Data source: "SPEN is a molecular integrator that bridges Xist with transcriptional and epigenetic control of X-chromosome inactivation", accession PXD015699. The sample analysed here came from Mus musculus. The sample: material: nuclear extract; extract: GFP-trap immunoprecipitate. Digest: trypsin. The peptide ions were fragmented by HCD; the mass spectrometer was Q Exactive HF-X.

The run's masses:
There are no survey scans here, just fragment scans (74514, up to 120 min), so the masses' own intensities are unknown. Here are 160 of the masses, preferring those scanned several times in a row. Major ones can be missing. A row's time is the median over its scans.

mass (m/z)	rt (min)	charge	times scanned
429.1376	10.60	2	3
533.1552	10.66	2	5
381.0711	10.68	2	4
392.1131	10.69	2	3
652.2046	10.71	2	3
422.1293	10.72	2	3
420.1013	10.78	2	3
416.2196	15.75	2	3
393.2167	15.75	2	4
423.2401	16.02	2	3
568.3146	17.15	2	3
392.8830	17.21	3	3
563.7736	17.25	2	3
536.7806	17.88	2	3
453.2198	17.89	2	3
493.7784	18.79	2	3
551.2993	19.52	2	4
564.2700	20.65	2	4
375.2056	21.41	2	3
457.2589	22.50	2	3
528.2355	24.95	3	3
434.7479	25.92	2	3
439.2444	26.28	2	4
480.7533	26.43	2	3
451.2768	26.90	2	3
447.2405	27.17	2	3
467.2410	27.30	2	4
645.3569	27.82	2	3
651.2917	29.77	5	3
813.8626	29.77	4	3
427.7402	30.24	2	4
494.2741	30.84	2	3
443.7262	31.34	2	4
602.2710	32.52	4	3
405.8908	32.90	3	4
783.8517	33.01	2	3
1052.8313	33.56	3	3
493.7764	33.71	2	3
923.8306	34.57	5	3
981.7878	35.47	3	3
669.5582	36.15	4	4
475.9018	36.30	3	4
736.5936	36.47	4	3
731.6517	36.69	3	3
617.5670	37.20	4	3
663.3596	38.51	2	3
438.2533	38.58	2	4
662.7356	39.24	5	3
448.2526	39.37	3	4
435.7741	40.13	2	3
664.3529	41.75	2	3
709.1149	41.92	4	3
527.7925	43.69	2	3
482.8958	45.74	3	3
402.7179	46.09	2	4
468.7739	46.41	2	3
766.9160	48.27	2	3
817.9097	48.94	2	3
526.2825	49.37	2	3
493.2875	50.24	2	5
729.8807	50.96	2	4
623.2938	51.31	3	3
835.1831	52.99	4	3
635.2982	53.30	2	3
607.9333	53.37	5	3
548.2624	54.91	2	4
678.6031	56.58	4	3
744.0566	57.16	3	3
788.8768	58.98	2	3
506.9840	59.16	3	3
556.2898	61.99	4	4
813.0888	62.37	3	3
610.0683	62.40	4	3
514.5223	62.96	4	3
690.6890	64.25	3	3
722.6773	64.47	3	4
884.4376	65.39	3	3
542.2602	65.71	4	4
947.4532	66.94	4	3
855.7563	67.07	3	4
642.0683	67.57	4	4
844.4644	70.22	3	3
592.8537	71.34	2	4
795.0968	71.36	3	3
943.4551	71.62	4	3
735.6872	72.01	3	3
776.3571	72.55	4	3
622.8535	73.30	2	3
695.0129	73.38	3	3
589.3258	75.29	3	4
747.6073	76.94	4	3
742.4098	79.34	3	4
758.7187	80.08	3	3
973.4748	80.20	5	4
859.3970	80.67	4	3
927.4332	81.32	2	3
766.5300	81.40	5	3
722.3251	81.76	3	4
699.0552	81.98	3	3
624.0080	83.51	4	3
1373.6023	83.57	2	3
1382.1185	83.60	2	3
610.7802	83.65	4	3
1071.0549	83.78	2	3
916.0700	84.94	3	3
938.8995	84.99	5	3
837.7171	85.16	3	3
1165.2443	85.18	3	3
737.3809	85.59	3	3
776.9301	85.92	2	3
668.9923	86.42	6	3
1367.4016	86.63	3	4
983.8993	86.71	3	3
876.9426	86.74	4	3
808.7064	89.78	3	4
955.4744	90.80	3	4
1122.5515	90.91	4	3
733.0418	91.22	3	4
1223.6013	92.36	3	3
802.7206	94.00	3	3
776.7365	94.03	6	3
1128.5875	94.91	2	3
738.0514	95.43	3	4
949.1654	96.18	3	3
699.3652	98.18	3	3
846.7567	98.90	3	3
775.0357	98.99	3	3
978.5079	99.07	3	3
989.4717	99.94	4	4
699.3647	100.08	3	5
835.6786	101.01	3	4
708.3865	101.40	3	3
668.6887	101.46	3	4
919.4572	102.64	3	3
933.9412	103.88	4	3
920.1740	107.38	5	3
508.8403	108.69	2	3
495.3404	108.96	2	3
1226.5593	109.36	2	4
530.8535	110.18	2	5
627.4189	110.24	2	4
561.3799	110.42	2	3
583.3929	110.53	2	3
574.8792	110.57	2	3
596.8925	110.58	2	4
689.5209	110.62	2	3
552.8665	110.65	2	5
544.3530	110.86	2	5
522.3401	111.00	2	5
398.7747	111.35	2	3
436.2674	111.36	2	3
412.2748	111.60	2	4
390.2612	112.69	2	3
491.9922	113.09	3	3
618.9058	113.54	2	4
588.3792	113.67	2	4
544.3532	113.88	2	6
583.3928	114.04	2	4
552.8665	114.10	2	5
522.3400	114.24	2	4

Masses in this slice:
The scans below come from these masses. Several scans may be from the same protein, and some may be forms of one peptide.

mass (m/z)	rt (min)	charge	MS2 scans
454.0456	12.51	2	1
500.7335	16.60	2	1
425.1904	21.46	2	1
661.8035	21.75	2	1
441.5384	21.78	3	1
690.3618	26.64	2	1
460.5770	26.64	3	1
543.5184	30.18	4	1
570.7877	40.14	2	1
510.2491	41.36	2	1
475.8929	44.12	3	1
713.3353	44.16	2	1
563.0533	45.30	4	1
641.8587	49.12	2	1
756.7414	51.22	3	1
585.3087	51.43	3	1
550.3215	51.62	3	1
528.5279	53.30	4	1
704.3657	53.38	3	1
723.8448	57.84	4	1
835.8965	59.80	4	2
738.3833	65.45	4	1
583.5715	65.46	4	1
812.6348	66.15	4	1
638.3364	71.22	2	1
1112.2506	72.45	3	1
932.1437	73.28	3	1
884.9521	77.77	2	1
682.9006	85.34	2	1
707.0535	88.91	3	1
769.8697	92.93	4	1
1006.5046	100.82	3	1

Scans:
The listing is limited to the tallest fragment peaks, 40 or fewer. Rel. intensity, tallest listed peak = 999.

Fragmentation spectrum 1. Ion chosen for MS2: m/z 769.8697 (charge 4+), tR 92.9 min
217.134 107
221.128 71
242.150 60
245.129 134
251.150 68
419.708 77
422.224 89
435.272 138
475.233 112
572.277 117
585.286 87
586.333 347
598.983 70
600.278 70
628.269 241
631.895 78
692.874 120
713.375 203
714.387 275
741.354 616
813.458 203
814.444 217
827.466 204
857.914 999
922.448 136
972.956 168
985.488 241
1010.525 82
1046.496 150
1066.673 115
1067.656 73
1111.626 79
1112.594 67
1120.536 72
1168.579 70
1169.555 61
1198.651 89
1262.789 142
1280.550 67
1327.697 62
Top candidate: HIDDFLPFFTEPEAGNFYTREDFLR
Match confidence: high
Alternative assignments: none
From: OTU domain-containing protein 6A (Otud6a, Q6IE21)
Fragment ions: int(PF-CO) 217.134 | int(PF) 245.129 | b2 251.150 | b7^2 419.708 | y3 435.272 | y14^3 572.277 | a5 600.278 | b5 628.269 | b6 741.354 | y14^2 857.914 | y15^2 922.448 | y16^2 972.956 | b8 985.488 | y17^2 1046.496

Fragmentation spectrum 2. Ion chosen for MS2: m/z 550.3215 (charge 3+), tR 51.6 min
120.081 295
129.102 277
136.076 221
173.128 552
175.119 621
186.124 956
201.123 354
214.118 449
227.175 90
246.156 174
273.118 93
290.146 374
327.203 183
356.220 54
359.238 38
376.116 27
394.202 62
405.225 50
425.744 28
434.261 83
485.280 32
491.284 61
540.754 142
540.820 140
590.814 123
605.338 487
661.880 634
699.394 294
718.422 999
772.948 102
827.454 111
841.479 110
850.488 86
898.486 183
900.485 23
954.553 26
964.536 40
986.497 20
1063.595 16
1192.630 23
Top candidate: NVLIEVNPQTRIPR
Match confidence: very high
Alternative assignments: none
From: Ribosomal RNA small subunit methyltransferase NEP1 (Emg1, O35130)
Fragment ions: y1 175.119 | a2 186.124 | b2 214.118 | int(LI) 227.175 | b3 327.203 | int(LIE) 356.220 | y7-NH3^2 425.744 | y7^2 434.261 | y8^2 491.284 | y9^2 540.820 | y10^2 605.338 | y11^2 661.880 | y12^2 718.422 | y7-NH3 850.488 | y8-NH3 964.536 | y9-NH3 1063.595
Probably co-isolated: SLAQGPWIAR, 2+, precursor 549.81. Ions: b2 201.123 | y2 246.156 | y3 359.238 | y6 699.394 | y7 827.454 | y8 898.486

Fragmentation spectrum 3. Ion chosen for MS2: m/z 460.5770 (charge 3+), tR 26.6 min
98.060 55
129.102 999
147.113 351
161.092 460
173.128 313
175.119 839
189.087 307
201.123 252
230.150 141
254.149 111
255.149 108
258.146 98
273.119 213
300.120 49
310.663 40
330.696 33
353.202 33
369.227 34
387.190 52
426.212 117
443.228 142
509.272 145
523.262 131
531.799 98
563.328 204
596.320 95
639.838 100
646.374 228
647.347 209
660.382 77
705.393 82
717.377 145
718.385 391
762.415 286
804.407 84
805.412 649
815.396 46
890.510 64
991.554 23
Top candidate: TSEATKGPVSFQK
Match confidence: very high
Alternative assignments: none
From: Hyaluronan mediated motility receptor (Hmmr, Q00547)
Fragment ions: y1-H2O 129.102 | y1 147.113 | a2 161.092 | b2 189.087 | int(GPV) 254.149 | y2-NH3 258.146 | b3-H2O 300.120 | y6^2 353.202 | y4 509.272 | y10^2 531.799 | y11^2 596.320 | y12^2 639.838 | y6 705.393 | y7 762.415 | y8 890.510 | y9 991.554

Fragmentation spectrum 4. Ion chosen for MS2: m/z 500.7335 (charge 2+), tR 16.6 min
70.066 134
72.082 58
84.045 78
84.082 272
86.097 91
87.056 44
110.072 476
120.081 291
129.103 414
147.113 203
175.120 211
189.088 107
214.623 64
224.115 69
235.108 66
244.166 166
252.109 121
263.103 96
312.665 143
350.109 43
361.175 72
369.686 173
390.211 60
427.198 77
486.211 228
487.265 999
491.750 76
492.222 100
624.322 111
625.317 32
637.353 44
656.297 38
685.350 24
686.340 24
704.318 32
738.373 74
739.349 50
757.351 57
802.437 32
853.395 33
Top candidate: FDNHPSQR
Match confidence: very high
Alternative assignments: none
From: Pre-mRNA cleavage complex 2 protein Pcf11 (Pcf11, G3X9Z4)
Fragment ions: imm(P) 70.066 | imm(Q-NH3) 84.045 | imm(N) 87.056 | imm(H) 110.072 | imm(F) 120.081 | y1 175.120 | int(NH-CO) 224.115 | a2 235.108 | int(NH) 252.109 | b2 263.103 | y5^2 312.665 | y6-NH3^2 361.175 | y6^2 369.686 | y3 390.211 | y7^2 427.198 | y4 487.265 | p-NH3^2 492.222 | y5 624.322 | y6 738.373 | y7 853.395

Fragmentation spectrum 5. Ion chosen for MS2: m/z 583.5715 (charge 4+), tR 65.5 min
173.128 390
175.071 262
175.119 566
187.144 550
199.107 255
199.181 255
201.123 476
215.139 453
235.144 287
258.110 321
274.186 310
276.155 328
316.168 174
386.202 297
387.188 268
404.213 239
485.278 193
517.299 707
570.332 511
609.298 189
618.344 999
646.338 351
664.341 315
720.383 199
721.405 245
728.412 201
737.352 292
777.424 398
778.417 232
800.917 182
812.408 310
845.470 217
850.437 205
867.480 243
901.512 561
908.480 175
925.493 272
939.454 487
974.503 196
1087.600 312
Top candidate: SSTLKEIEDLKLENLTLQEK
Match confidence: very high
Alternative assignments: none
From: Hyaluronan mediated motility receptor (Hmmr, Q00547)
Fragment ions: b2 175.071 | b3-H2O 258.110 | y2 276.155 | y3-H2O 386.202 | y3-NH3 387.188 | y3 404.213 | b5 517.299 | y5 618.344 | b6 646.338 | y13-NH3^2 778.417 | b14^2 800.917 | y7 845.470 | y8 974.503 | y9 1087.600

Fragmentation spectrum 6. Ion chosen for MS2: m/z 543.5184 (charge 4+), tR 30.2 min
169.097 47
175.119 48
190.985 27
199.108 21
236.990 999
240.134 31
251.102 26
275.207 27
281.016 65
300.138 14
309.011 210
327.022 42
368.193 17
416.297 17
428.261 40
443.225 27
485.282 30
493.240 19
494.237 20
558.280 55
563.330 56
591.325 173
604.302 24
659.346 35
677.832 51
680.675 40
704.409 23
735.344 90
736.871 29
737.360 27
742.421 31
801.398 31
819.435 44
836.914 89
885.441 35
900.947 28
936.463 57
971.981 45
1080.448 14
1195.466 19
Top candidate: MPAAQAEQLAANRREEEEK
Match confidence: high
Alternative assignments: none
From: OTU domain-containing protein 6A (Otud6a, Q6IE21)
Fragment ions: b3 300.138 | y14^3 558.280 | y18^3 680.675 | y12^2 736.871 | y13^2 801.398 | y14^2 836.914 | y15^2 900.947 | y16^2 936.463 | y17^2 971.981

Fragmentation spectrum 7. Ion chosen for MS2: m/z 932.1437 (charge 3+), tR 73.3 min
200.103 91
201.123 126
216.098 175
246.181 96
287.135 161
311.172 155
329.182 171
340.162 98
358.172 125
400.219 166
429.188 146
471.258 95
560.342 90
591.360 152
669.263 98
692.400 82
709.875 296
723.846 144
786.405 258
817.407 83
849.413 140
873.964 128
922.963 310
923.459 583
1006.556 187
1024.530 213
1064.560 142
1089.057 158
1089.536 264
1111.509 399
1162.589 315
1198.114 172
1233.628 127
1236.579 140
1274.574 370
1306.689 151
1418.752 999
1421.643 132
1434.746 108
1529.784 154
Top candidate: LSQAAFETAESLQPTDVGKETPFSLK
Match confidence: high
Alternative assignments: none
From: Vertnin (Vrtn, Q3SYK4)
Fragment ions: int(QA) 200.103 | b2 201.123 | int(SQ) 216.098 | int(SQA) 287.135 | b3-H2O 311.172 | b3 329.182 | int(SQAA) 358.172 | b4 400.219 | b5 471.258 | y5 591.360 | y6 692.400 | y13^2 709.875 | y16^2 873.964 | y9 1006.556 | y19^2 1024.530 | y20^2 1089.057 | y21^2 1162.589 | y22^2 1198.114 | y23^2 1233.628 | y13 1418.752 | y14-NH3 1529.784
Probably co-isolated: ISENFYFDLNSEQMK, 2+, precursor 932.92. Ions: y7 849.413 | y9 1111.509 | y10 1274.574 | y11 1421.643

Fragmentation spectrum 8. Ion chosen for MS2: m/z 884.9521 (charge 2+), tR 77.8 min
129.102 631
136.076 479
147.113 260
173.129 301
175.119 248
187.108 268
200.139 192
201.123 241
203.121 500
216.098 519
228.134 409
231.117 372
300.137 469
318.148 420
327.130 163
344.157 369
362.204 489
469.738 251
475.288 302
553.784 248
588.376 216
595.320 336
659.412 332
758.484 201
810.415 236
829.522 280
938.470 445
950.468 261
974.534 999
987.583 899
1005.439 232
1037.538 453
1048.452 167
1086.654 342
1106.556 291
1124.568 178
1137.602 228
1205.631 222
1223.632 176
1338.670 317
Top candidate: MVSISNYPLSAALTCAK
Match confidence: high
Alternative assignments: none
From: Ribosomal RNA small subunit methyltransferase NEP1 (Emg1, O35130)
Fragment ions: y1-H2O 129.102 | imm(Y) 136.076 | y1 147.113 | y2-H2O 200.139 | y2-NH3 201.123 | a2 203.121 | b2 231.117 | b3-H2O 300.137 | b3 318.148 | y10 974.534 | y11 1137.602 | y13 1338.670
Probably co-isolated: ALSSHVSQQVSVSQQVSAAVALLSQK, 3+, precursor 884.82. Ions: y3 362.204 | y4 475.288 | y5 588.376 | b6 595.320 | y6 659.412 | b8 810.415 | b9 938.470 | y10 987.583 | b10 1037.538 | y11 1086.654 | b11 1124.568 | b12 1223.632

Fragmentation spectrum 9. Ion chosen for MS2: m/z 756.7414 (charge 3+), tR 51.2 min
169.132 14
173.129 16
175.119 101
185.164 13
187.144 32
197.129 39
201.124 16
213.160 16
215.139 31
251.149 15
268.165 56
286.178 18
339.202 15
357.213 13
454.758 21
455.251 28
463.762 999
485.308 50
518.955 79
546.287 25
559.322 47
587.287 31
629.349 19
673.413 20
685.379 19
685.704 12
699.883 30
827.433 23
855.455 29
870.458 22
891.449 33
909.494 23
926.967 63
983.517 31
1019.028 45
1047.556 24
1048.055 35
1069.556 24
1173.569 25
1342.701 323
Top candidate: LTALAEDRPLFDGPGRPSVTR
Match confidence: high
Alternative assignments: none
From: Pre-mRNA cleavage complex 2 protein Pcf11 (Pcf11, G3X9Z4)
Fragment ions: int(VT-CO) 173.129 | y1 175.119 | a2 187.144 | b2-H2O 197.129 | int(VT) 201.124 | b2 215.139 | b3-H2O 268.165 | b3 286.178 | int(TALA) 357.213 | y9-H2O^2 454.758 | y9-NH3^2 455.251 | y9^2 463.762 | y5 559.322 | y13^2 699.883 | b16^2 855.455 | y16-NH3^2 891.449 | y9-NH3 909.494 | y17-NH3^2 926.967 | y18-NH3^2 983.517 | y19-NH3^2 1019.028 | b20^2 1047.556 | b20^2 iso1 1048.055 | y20-NH3^2 1069.556 | b12 1342.701

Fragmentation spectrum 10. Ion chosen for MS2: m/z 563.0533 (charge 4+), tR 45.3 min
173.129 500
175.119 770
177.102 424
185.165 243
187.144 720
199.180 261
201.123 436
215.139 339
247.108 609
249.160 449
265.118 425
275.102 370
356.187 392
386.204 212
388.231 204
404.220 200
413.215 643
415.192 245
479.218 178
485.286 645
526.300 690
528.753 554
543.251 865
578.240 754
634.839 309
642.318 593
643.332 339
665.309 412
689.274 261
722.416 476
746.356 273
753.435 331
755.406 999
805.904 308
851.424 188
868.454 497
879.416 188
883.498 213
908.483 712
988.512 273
Top candidate: REEQVIKQQELDNLLHEK
Match confidence: very high
Alternative assignments: none
From: Transducin beta-like protein 3 (Tbl3, Q8C4J7)
Fragment ions: y3 413.215 | b3 415.192 | y4 526.300 | b4 543.251 | b10^2 634.839 | b5 642.318 | y6 753.435 | b6 755.406 | b13^2 805.904 | y7-NH3 851.424 | y7 868.454 | b7 883.498

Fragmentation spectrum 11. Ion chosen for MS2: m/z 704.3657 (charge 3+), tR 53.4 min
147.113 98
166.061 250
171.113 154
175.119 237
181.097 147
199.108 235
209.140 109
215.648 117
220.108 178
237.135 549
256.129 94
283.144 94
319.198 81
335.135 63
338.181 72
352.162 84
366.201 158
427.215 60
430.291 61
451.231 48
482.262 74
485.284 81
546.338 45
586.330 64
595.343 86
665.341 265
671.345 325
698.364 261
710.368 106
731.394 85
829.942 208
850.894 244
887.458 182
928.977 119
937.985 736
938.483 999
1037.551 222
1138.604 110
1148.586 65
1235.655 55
Top candidate: VHTDKEESLLLDWDRVR
Match confidence: high
Alternative assignments: none
From: DNA topoisomerase 3-beta-1 (Top3b, Q9Z321)
Fragment ions: y1 175.119 | a2 209.140 | y3^2 215.648 | b2 237.135 | b3 338.181 | y5^2 366.201 | y3 430.291 | y16^3 671.345 | p-H2O^3 698.364 | y5 731.394 | y13^2 829.942 | y14^2 887.458 | y15-H2O^2 928.977 | y15^2 937.985 | y15^2 iso1 938.483

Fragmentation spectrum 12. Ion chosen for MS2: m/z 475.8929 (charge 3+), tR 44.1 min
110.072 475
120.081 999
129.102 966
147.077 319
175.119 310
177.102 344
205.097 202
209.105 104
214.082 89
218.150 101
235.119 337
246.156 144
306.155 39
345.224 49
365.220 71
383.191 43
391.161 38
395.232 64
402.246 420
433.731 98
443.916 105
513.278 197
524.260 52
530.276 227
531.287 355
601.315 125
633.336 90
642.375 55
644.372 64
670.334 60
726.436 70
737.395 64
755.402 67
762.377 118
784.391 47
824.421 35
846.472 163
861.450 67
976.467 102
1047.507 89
Top candidate: SSGFADVETHFTK
Match confidence: very high
Alternative assignments: none
From: Zinc finger protein 280B (Zfp280b, Q505F4)
Fragment ions: imm(H) 110.072 | imm(F) 120.081 | y1-H2O 129.102 | a2 147.077 | b3-H2O 214.082 | int(GFAD) 391.161 | y3 395.232 | y9^2 524.260 | y5 633.336 | y6 762.377 | y7 861.450 | y8 976.467 | y9 1047.507

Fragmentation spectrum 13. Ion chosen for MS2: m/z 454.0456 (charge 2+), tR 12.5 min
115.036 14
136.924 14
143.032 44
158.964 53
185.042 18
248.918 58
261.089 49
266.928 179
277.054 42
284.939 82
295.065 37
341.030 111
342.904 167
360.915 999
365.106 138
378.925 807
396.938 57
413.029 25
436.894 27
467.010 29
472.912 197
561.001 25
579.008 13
Top candidate: no confident match

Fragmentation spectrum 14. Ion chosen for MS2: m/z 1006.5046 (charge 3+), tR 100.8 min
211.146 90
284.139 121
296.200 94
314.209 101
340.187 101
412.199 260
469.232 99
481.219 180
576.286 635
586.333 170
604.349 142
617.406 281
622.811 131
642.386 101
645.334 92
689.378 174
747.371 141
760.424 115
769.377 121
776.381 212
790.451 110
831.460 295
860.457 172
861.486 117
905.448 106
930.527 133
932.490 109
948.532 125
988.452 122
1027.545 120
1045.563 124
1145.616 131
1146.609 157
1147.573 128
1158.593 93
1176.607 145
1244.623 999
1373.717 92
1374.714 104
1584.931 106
Top candidate: TVISPGFTEIMPWQSVPLEESLPTCQK
Match confidence: high
Alternative assignments: none
From: DNA topoisomerase 3-beta-1 (Top3b, Q9Z321)
Fragment ions: int(PL) 211.146 | int(PW) 284.139 | b3-H2O 296.200 | b3 314.209 | int(PLE) 340.187 | int(PWQ) 412.199 | int(PLEE) 469.232 | y5 576.286 | y11^2 622.811 | y8 905.448 | b10-H2O 1027.545 | b10 1045.563 | y10 1147.573 | b11-H2O 1158.593 | b11 1176.607 | y11 1244.623

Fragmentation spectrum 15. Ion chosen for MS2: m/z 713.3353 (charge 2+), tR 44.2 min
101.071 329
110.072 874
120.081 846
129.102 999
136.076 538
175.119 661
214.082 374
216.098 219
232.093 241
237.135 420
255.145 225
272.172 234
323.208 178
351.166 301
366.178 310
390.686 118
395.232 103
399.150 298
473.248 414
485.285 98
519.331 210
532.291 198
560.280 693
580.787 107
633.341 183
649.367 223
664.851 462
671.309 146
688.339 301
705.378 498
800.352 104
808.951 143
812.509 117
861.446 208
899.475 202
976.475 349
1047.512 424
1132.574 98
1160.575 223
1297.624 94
Same neutral mass as scan 12, in a different charge state and at about the same time. Recurring here: scan 12's y3, y5, y7, y8 and y9.
Top candidate: SSGFADVETHFTK
Match confidence: very high
Alternative assignments: none
From: Zinc finger protein 280B (Zfp280b, Q505F4)
Fragment ions: imm(H) 110.072 | imm(F) 120.081 | y1-H2O 129.102 | b3-H2O 214.082 | b3 232.093 | y3 395.232 | y4 532.291 | y5 633.341 | y7 861.446 | y8 976.475 | y9 1047.512

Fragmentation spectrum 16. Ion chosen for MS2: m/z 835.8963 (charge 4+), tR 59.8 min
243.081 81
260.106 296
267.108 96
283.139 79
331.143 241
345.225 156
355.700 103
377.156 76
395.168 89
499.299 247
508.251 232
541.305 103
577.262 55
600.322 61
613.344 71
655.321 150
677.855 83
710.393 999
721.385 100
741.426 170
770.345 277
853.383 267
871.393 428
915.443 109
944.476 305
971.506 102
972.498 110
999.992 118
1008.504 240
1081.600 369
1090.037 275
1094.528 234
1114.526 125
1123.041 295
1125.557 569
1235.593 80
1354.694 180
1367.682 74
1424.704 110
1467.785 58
Top candidate: HEQIFDTPQGPNFNGPHGPGNQNFPNPINR
Match confidence: very high
Alternative assignments: none
From: Pre-mRNA cleavage complex 2 protein Pcf11 (Pcf11, G3X9Z4)
Fragment ions: b2 267.108 | int(PQG) 283.139 | y6^2 355.700 | b3-H2O 377.156 | b3 395.168 | y4 499.299 | b4 508.251 | b10^2 577.262 | y5 613.344 | b5 655.321 | y6 710.393 | b6 770.345 | b7-H2O 853.383 | b7 871.393 | y17^2 915.443 | y8 971.506 | y20^2 1094.528 | y21-NH3^2 1114.526 | y21^2 1123.041 | y23^2 1235.593 | y12 1367.682 | y13 1424.704

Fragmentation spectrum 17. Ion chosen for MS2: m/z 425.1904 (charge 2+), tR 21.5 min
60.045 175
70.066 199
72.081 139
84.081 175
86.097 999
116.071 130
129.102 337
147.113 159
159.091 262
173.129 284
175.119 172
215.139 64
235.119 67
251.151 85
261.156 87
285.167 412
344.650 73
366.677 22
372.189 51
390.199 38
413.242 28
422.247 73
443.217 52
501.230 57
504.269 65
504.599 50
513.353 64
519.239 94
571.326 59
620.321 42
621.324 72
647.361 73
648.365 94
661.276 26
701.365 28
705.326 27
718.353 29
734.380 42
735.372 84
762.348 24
Top candidate: SGWEENK
Match confidence: very high
Alternative assignments: none
From: Pre-mRNA cleavage complex 2 protein Pcf11 (Pcf11, G3X9Z4)
Fragment ions: a1 60.045 | imm(K-NH3) 84.081 | y1-H2O 129.102 | y1 147.113 | imm(W) 159.091 | y2 261.156 | y5-NH3^2 344.650 | y3-H2O 372.189 | y3 390.199 | y4-H2O 501.230 | y4 519.239 | y5 705.326 | y6 762.348

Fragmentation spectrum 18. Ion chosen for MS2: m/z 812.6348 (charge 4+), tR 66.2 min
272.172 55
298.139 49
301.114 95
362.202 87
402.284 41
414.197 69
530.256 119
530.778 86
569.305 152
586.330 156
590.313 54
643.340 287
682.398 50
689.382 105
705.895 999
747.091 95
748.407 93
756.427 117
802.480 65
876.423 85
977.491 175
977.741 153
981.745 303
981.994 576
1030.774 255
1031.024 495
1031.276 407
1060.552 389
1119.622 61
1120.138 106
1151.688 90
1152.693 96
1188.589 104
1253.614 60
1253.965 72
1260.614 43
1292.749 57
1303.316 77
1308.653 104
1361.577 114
Top candidate: IESFNHSGPYNDPPGNTFNVPSQGLQFQR
Match confidence: low
Alternative assignments: none
From: Pre-mRNA cleavage complex 2 protein Pcf11 (Pcf11, G3X9Z4), if the peptide is right
Fragment ions: y9^2 530.778 | y6 748.407 | y9 1060.552 | y21^2 1188.589 | y23^2 1260.614 | b12 1361.577

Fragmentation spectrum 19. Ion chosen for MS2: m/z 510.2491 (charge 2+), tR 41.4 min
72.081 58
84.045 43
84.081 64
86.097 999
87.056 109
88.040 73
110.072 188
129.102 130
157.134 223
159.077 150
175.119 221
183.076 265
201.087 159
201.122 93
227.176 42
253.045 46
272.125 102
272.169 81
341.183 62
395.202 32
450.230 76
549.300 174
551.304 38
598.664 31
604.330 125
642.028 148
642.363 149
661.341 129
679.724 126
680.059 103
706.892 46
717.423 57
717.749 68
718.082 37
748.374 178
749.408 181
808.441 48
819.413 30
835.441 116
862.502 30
Top candidate: (ac)-SAASGGFQPR
Match confidence: very high
Alternative assignments: none
From: Ribosomal RNA small subunit methyltransferase NEP1 (Emg1, O35130)
Fragment ions: imm(Q-NH3) 84.045 | y1 175.119 | b2-H2O 183.076 | b2 201.087 | b3 272.125 | y2 272.169 | y6 661.341 | y7 748.374 | y8 819.413

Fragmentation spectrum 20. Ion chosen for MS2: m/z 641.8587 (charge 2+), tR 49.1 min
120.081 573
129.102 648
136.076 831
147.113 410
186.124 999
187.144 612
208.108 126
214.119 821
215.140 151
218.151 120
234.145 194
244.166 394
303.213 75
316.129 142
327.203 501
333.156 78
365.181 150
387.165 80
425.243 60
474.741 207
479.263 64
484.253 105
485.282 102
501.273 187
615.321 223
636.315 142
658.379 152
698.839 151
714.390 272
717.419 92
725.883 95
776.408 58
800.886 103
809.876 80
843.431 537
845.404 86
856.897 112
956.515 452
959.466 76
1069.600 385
Top candidate: NVLIEVNPQTR
Match confidence: very high
Alternative assignments: none
From: Ribosomal RNA small subunit methyltransferase NEP1 (Emg1, O35130)
Fragment ions: a2 186.124 | b2 214.119 | b3 327.203 | y4-NH3 484.253 | y4 501.273 | y5 615.321 | y6 714.390 | y7 843.431 | y8 956.515 | y9 1069.600

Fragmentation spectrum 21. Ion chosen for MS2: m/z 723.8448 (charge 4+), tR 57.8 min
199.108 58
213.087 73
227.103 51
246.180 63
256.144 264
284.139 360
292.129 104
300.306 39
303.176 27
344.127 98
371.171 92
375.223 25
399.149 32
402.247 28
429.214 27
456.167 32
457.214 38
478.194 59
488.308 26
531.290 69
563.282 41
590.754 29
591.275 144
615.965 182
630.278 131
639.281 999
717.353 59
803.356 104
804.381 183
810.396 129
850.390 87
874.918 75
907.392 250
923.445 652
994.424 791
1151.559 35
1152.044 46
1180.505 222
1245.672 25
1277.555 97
Top candidate: YQADIPDMLPEGDSDEREQSKLEVK
Match confidence: high
Alternative assignments: none
From: Metastasis-associated protein MTA3 (Mta3, Q3UII8)
Fragment ions: y2 246.180 | b2 292.129 | int(PDM) 344.127 | y3 375.223 | int(PEGD) 399.149 | int(IPDM) 457.214 | b4 478.194 | y4 488.308 | a5 563.282 | b5 591.275 | y16^3 615.965 | b7 803.356 | y14^2 810.396 | y15^2 874.918 | y16^2 923.445 | y10 1245.672

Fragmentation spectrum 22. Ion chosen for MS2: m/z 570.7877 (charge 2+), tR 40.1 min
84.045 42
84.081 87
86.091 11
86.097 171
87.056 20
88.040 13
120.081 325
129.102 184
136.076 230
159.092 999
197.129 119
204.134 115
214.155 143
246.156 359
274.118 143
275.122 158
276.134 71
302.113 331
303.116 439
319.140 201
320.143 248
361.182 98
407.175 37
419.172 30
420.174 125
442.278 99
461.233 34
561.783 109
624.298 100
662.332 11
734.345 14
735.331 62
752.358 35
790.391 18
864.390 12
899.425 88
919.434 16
Top candidate: QLFQYQEGK
Match confidence: very high
Alternative assignments: none
From: a variant or close relative of Pre-mRNA cleavage complex 2 protein Pcf11 (Pcf11, G3X9Z4)
Fragment ions: imm(E-H2O) 84.045 | imm(K-NH3) 84.081 | imm(L/I) 86.097 | imm(F) 120.081 | y1-H2O 129.102 | imm(Y) 136.076 | y2 204.134 | a2 214.155 | y4 461.233 | p-H2O^2 561.783 | y5 624.298 | b5-H2O 662.332 | y6-H2O 734.345 | y6-NH3 735.331 | y6 752.358 | b6-H2O 790.391 | y7 899.425 | b7-H2O 919.434

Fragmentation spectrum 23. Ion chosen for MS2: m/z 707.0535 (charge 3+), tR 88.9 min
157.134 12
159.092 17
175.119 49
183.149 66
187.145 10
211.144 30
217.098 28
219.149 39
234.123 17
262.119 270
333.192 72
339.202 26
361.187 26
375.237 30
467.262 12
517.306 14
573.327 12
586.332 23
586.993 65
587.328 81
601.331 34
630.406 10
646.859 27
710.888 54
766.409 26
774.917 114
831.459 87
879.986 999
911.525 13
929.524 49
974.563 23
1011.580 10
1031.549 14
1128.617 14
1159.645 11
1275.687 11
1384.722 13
Top candidate: GGFVPLQQFLQRFPEISR
Match confidence: very high
Alternative assignments: none
From: Vertnin (Vrtn, Q3SYK4)
Fragment ions: y1 175.119 | int(PL-CO) 183.149 | int(PL) 211.144 | a3 234.123 | b3 262.119 | a4 333.192 | int(PLQ) 339.202 | b4 361.187 | y3 375.237 | int(PLQQ) 467.262 | y9^2 573.327 | y5 601.331 | y10^2 646.859 | y11^2 710.888 | y12-NH3^2 766.409 | y12^2 774.917 | y13^2 831.459 | y14^2 879.986 | y15^2 929.524 | y9-NH3 1128.617 | y10-NH3 1275.687

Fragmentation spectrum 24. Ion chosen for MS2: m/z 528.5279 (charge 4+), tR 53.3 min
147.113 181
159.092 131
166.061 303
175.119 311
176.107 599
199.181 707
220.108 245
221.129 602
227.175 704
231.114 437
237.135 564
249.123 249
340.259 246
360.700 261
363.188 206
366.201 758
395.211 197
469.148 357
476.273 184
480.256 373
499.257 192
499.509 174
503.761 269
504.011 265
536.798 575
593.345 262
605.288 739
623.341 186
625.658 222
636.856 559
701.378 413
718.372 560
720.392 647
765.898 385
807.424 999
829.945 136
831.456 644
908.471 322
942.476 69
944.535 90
Same neutral mass as scan 11, at another charge and at about the same time. Recurring here: that scan's b2, y1, y5^2 and y13^2.
Top candidate: VHTDKEESLLLDWDRVR
Match confidence: very high
Alternative assignments: none
From: DNA topoisomerase 3-beta-1 (Top3b, Q9Z321)
Fragment ions: imm(W) 159.092 | y1 175.119 | b2 237.135 | int(LLL) 340.259 | y5^2 366.201 | y7^2 480.256 | y16^4 503.761 | y16^4 iso1 504.011 | y8^2 536.798 | y9^2 593.345 | y15^3 625.658 | y10^2 636.856 | y11^2 701.378 | y12^2 765.898 | y13^2 829.945 | y7-NH3 942.476
Probably co-isolated: FTSPFLSEK, 2+, precursor 528.27. Ions: y1 147.113 | b2 249.123 | y3 363.188 | y4 476.273 | y5 623.341 | y6 720.392 | y7 807.424 | y8 908.471

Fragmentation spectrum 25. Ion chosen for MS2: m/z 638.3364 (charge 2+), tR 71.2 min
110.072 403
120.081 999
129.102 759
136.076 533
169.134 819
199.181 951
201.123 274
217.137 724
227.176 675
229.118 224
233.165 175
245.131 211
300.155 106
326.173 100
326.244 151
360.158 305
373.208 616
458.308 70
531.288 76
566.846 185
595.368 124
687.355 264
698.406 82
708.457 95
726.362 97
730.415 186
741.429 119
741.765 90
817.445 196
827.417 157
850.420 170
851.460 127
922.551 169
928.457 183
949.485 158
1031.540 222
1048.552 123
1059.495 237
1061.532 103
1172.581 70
Top candidate: LMDVSPFLPEK
Match confidence: very high
Alternative assignments: none
From: Microtubule cross-linking factor 1 (Mtcl1, Q3UHU5)
Fragment ions: imm(F) 120.081 | y1-H2O 129.102 | a2 217.137 | b2 245.131 | b3 360.158 | y3 373.208 | y6 730.415 | y7 817.445 | y9 1031.540
Probably co-isolated: LLVVYPWTQR, 2+, precursor 637.87. Ions: b2 227.176 | b3 326.244 | y5 687.355 | y6 850.420 | y7 949.485 | y8 1048.552

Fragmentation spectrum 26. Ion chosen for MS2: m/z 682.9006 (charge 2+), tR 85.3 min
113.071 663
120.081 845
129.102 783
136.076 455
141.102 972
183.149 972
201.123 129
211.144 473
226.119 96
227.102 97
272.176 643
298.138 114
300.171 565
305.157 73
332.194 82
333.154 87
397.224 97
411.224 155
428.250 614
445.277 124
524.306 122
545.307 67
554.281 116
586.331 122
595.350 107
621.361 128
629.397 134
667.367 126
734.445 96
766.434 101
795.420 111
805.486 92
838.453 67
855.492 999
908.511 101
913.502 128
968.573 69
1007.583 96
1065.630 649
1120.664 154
Top candidate: LWPLPEALLANK
Match confidence: very high
Alternative assignments: none
From: a variant or close relative of Transducin beta-like protein 3 (Tbl3, Q8C4J7)
Fragment ions: y1-H2O 129.102 | a2 272.176 | int(PEA) 298.138 | b2 300.171 | y3 332.194 | b3 397.224 | int(LPEA) 411.224 | y8^2 428.250 | y4 445.277 | int(PEALL) 524.306 | int(PLPEAL) 621.361 | y6 629.397 | y8 855.492 | y9 968.573 | y10 1065.630
Probably co-isolated: EDENSWFNLFVIHQNR, 3+, precursor 683.33. Ions: y4 554.281 | y5 667.367 | y6 766.434 | y7 913.502

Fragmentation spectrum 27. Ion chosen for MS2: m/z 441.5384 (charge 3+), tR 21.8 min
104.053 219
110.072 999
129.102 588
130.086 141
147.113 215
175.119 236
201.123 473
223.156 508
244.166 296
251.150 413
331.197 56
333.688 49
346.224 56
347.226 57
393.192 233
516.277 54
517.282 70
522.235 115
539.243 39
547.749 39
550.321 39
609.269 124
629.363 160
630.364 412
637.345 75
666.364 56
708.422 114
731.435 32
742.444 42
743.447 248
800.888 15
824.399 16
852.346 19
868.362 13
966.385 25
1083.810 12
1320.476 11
Top candidate: DLKNQDSESMR
Match confidence: very high
Alternative assignments: none
From: Pre-mRNA cleavage complex 2 protein Pcf11 (Pcf11, G3X9Z4)
Fragment ions: imm(M) 104.053 | y1 175.119 | a2 201.123 | y3 393.192 | y4 522.235 | y9-NH3^2 539.243 | y9^2 547.749 | y5 609.269 | y7 852.346 | y8 966.385
Probably co-isolated: HLLANSPK, 2+, precursor 440.26. Ions: y1 147.113 | y2 244.166 | b2 251.150 | y3 331.197 | y5 516.277 | y6 629.363 | y7 742.444

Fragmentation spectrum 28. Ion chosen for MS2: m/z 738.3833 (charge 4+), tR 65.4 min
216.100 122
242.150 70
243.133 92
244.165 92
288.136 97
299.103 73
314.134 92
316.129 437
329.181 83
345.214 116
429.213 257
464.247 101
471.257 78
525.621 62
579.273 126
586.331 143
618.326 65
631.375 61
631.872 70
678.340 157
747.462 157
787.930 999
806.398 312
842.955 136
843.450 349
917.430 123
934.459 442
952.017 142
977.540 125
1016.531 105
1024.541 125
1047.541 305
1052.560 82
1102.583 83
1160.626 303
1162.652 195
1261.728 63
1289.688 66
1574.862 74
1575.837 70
Relative to scan 7, the neutral mass is about 156.09 Da heavier. Shared peaks include scan 7's b3 and b5. Moved by the same mass, divided by the ion's charge: that scan's y5 to 747.462 (y6 here), y9 to 1162.652 (y10 here), y13 to 1574.862 (y14 here), y13^2 to 787.930 (y14^2 here), y16^2 to 952.017 (y17^2 here).
Top candidate: LSQAAFETAESLQPTDVGKETPFSLKR
Match confidence: high
Alternative assignments: none
From: Vertnin (Vrtn, Q3SYK4)
Fragment ions: int(SQ) 216.100 | int(LQ) 242.150 | int(PTD) 314.134 | b3 329.181 | b5 471.257 | y14^3 525.621 | b6 618.326 | y11^2 631.375 | y11^2 iso1 631.872 | y6 747.462 | y14^2 787.930 | y15-H2O^2 842.955 | y15-NH3^2 843.450 | y17^2 952.017 | y8 977.540 | y18^2 1016.531 | y20^2 1102.583 | y10 1162.652 | y11 1261.728 | y14 1574.862
Probably co-isolated: WELLQQVDTSTR, 2+, precursor 738.38. Ions: b2 316.129 | b3 429.213 | y4 464.247 | y5 579.273 | y6 678.340 | y7 806.398 | y8 934.459 | y9 1047.541 | y10 1160.626

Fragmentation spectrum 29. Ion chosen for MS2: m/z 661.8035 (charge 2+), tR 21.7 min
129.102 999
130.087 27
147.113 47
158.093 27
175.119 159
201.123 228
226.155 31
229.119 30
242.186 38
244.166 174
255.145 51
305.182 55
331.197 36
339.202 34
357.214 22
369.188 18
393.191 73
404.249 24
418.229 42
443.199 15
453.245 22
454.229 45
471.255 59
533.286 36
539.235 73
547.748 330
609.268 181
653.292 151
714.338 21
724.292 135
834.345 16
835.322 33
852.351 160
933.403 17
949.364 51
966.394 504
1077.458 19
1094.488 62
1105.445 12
Same neutral mass as scan 27, in a different charge state and at about the same time. Recurring here: scan 27's y1, y3, y5, y7, y8 and y9^2.
Top candidate: DLKNQDSESMR
Match confidence: very high
Alternative assignments: none
From: Pre-mRNA cleavage complex 2 protein Pcf11 (Pcf11, G3X9Z4)
Fragment ions: y1-NH3 158.093 | y1 175.119 | a2 201.123 | b2 229.119 | int(LK) 242.186 | b3-H2O 339.202 | b3 357.214 | y3 393.191 | b4-H2O 453.245 | b4-NH3 454.229 | b4 471.255 | y9-NH3^2 539.235 | y9^2 547.748 | y5 609.268 | p-NH3^2 653.292 | b6 714.338 | y6 724.292 | y7-H2O 834.345 | y7-NH3 835.322 | y7 852.351 | y8-NH3 949.364 | y8 966.394 | y9-NH3 1077.458 | y9 1094.488

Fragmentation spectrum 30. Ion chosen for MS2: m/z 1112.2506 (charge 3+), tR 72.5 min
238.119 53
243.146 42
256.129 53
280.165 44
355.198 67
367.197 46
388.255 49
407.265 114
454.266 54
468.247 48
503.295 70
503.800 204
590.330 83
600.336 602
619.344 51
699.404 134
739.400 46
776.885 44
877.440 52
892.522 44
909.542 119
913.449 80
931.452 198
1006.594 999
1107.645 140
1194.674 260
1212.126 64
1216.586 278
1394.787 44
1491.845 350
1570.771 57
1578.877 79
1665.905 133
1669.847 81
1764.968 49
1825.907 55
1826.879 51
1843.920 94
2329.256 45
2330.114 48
Top candidate: FLNKSPDEPSTPGTVVSSPSISTPPIVPDIQK
Match confidence: very high
Alternative assignments: none
From: Pre-mRNA cleavage complex 2 protein Pcf11 (Pcf11, G3X9Z4)
Fragment ions: int(TPG-H2O) 238.119 | int(NK) 243.146 | int(TPG) 256.129 | int(PGTV) 355.198 | y3 388.255 | int(PPIV) 407.265 | int(PGTVV) 454.266 | b4 503.295 | y9^2 503.800 | b5 590.330 | y5 600.336 | int(PPIVPD) 619.344 | y6 699.404 | b15-H2O^2 776.885 | y8-NH3 892.522 | y8 909.542 | b8-H2O 913.449 | b8 931.452 | y9 1006.594 | y10 1107.645 | y11 1194.674 | b11 1216.586 | y13 1394.787 | y14 1491.845 | b15 1570.771 | y15 1578.877 | y16 1665.905 | b16 1669.847 | y17 1764.968 | b18-H2O 1825.907 | b18-NH3 1826.879 | b18 1843.920

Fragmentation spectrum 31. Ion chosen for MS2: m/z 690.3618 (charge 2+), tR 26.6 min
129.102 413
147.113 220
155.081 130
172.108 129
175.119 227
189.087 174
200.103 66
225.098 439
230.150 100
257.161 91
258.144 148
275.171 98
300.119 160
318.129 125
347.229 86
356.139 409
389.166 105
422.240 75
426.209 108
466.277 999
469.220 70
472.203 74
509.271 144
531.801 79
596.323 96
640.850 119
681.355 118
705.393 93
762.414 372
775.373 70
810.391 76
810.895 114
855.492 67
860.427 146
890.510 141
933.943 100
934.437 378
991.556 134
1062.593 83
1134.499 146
The same neutral mass as scan 3, in a different charge state and at about the same time. Recurring here: that scan's y1, y4, y6, y7, y8, y9, y10^2 and y11^2.
Top candidate: TSEATKGPVSFQK
Match confidence: very high
Alternative assignments: none
From: Hyaluronan mediated motility receptor (Hmmr, Q00547)
Fragment ions: y1-H2O 129.102 | y1 147.113 | b2 189.087 | y2-H2O 257.161 | y2-NH3 258.144 | y2 275.171 | b3-H2O 300.119 | b3 318.129 | b4 389.166 | y3 422.240 | b5-H2O 472.203 | y4 509.271 | y10^2 531.801 | y11^2 596.323 | p-H2O^2 681.355 | y6 705.393 | y7 762.414 | y8 890.510 | y9 991.556 | y10 1062.593

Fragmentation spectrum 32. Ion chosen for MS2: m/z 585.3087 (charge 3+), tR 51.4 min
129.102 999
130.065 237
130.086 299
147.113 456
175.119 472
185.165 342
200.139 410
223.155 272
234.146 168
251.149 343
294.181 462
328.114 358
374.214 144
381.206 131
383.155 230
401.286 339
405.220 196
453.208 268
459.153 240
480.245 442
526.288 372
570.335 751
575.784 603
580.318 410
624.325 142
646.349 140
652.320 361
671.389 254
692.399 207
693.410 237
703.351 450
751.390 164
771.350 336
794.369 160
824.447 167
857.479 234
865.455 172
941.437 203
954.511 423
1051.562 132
Top candidate: HLPGPSNPPWTPVGAAR
Match confidence: very high
Alternative assignments: none
From: Methyl-CpG binding domain protein 3 (Mbd3, D3YTR4)
Fragment ions: y1 175.119 | a2 223.155 | b2 251.149 | y4 374.214 | b4 405.220 | int(PGPSN) 453.208 | y10^2 526.288 | y6 570.335 | y7 671.389 | b7 703.351 | y9 954.511 | y10 1051.562

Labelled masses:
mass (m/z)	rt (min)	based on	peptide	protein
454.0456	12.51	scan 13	unknown	-
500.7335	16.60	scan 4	FDNHPSQR	Pcf11
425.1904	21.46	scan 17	SGWEENK	Pcf11
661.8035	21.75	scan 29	DLKNQDSESMR	Pcf11
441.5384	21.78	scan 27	DLKNQDSESMR	Pcf11
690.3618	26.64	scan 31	TSEATKGPVSFQK	Hmmr
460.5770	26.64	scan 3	TSEATKGPVSFQK	Hmmr
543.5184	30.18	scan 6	MPAAQAEQLAANRREEEEK	Otud6a
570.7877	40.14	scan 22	QLFQYQEGK	a variant or close relative of Pcf11
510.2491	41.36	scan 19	(ac)-SAASGGFQPR	Emg1
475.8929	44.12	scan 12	SSGFADVETHFTK	Zfp280b
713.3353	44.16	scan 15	SSGFADVETHFTK	Zfp280b
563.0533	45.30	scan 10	REEQVIKQQELDNLLHEK	Tbl3
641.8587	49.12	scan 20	NVLIEVNPQTR	Emg1
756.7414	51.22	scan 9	LTALAEDRPLFDGPGRPSVTR	Pcf11
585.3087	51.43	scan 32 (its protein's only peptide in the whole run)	HLPGPSNPPWTPVGAAR	Mbd3 (rests on one peptide)
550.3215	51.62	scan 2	NVLIEVNPQTRIPR	Emg1
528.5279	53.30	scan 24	VHTDKEESLLLDWDRVR	Top3b
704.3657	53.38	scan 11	VHTDKEESLLLDWDRVR	Top3b
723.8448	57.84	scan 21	YQADIPDMLPEGDSDEREQSKLEVK	Mta3
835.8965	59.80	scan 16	HEQIFDTPQGPNFNGPHGPGNQNFPNPINR	Pcf11
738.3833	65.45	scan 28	LSQAAFETAESLQPTDVGKETPFSLKR	Vrtn
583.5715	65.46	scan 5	SSTLKEIEDLKLENLTLQEK	Hmmr
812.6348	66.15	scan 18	IESFNHSGPYNDPPGNTFNVPSQGLQFQR (uncertain)	Pcf11, if the peptide is right
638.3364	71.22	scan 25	LMDVSPFLPEK	Mtcl1
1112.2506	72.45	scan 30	FLNKSPDEPSTPGTVVSSPSISTPPIVPDIQK	Pcf11
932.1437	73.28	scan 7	LSQAAFETAESLQPTDVGKETPFSLK	Vrtn
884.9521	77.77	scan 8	MVSISNYPLSAALTCAK	Emg1
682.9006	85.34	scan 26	LWPLPEALLANK	a variant or close relative of Tbl3
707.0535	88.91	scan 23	GGFVPLQQFLQRFPEISR	Vrtn
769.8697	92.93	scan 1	HIDDFLPFFTEPEAGNFYTREDFLR	Otud6a
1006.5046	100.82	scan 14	TVISPGFTEIMPWQSVPLEESLPTCQK	Top3b

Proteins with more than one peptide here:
- Scans 1 and 6: 2 peptides of OTU domain-containing protein 6A (Otud6a, Q6IE21). These scans cover residues 114-132 and 182-206 of its 290 residues.
- Scans 2, 8, 19 and 20: 4 peptides of Ribosomal RNA small subunit methyltransferase NEP1 (Emg1, O35130). These scans cover residues 2-11, 115-128 and 216-232 of its 244 residues.
- Scans 3, 5 and 31: 2 peptides of Hyaluronan mediated motility receptor (Hmmr, Q00547). These scans cover residues 28-40 and 548-567 of its 794 residues.
- Scans 4, 9, 16, 17, 22, 27, 29 and 30: 7 peptides of Pre-mRNA cleavage complex 2 protein Pcf11 (Pcf11, G3X9Z4) or of its close relatives. Scan 18 may belong here too.
- Scans 7, 23 and 28: 3 peptides of Vertnin (Vrtn, Q3SYK4). These scans cover residues 327-344 and 458-484 of its 740 residues.
- Scans 10 and 26: 2 peptides of Transducin beta-like protein 3 (Tbl3, Q8C4J7) or of its close relatives.
- Scans 11, 14 and 24: 2 peptides of DNA topoisomerase 3-beta-1 (Top3b, Q9Z321). These scans cover residues 247-263 and 446-472 of its 862 residues.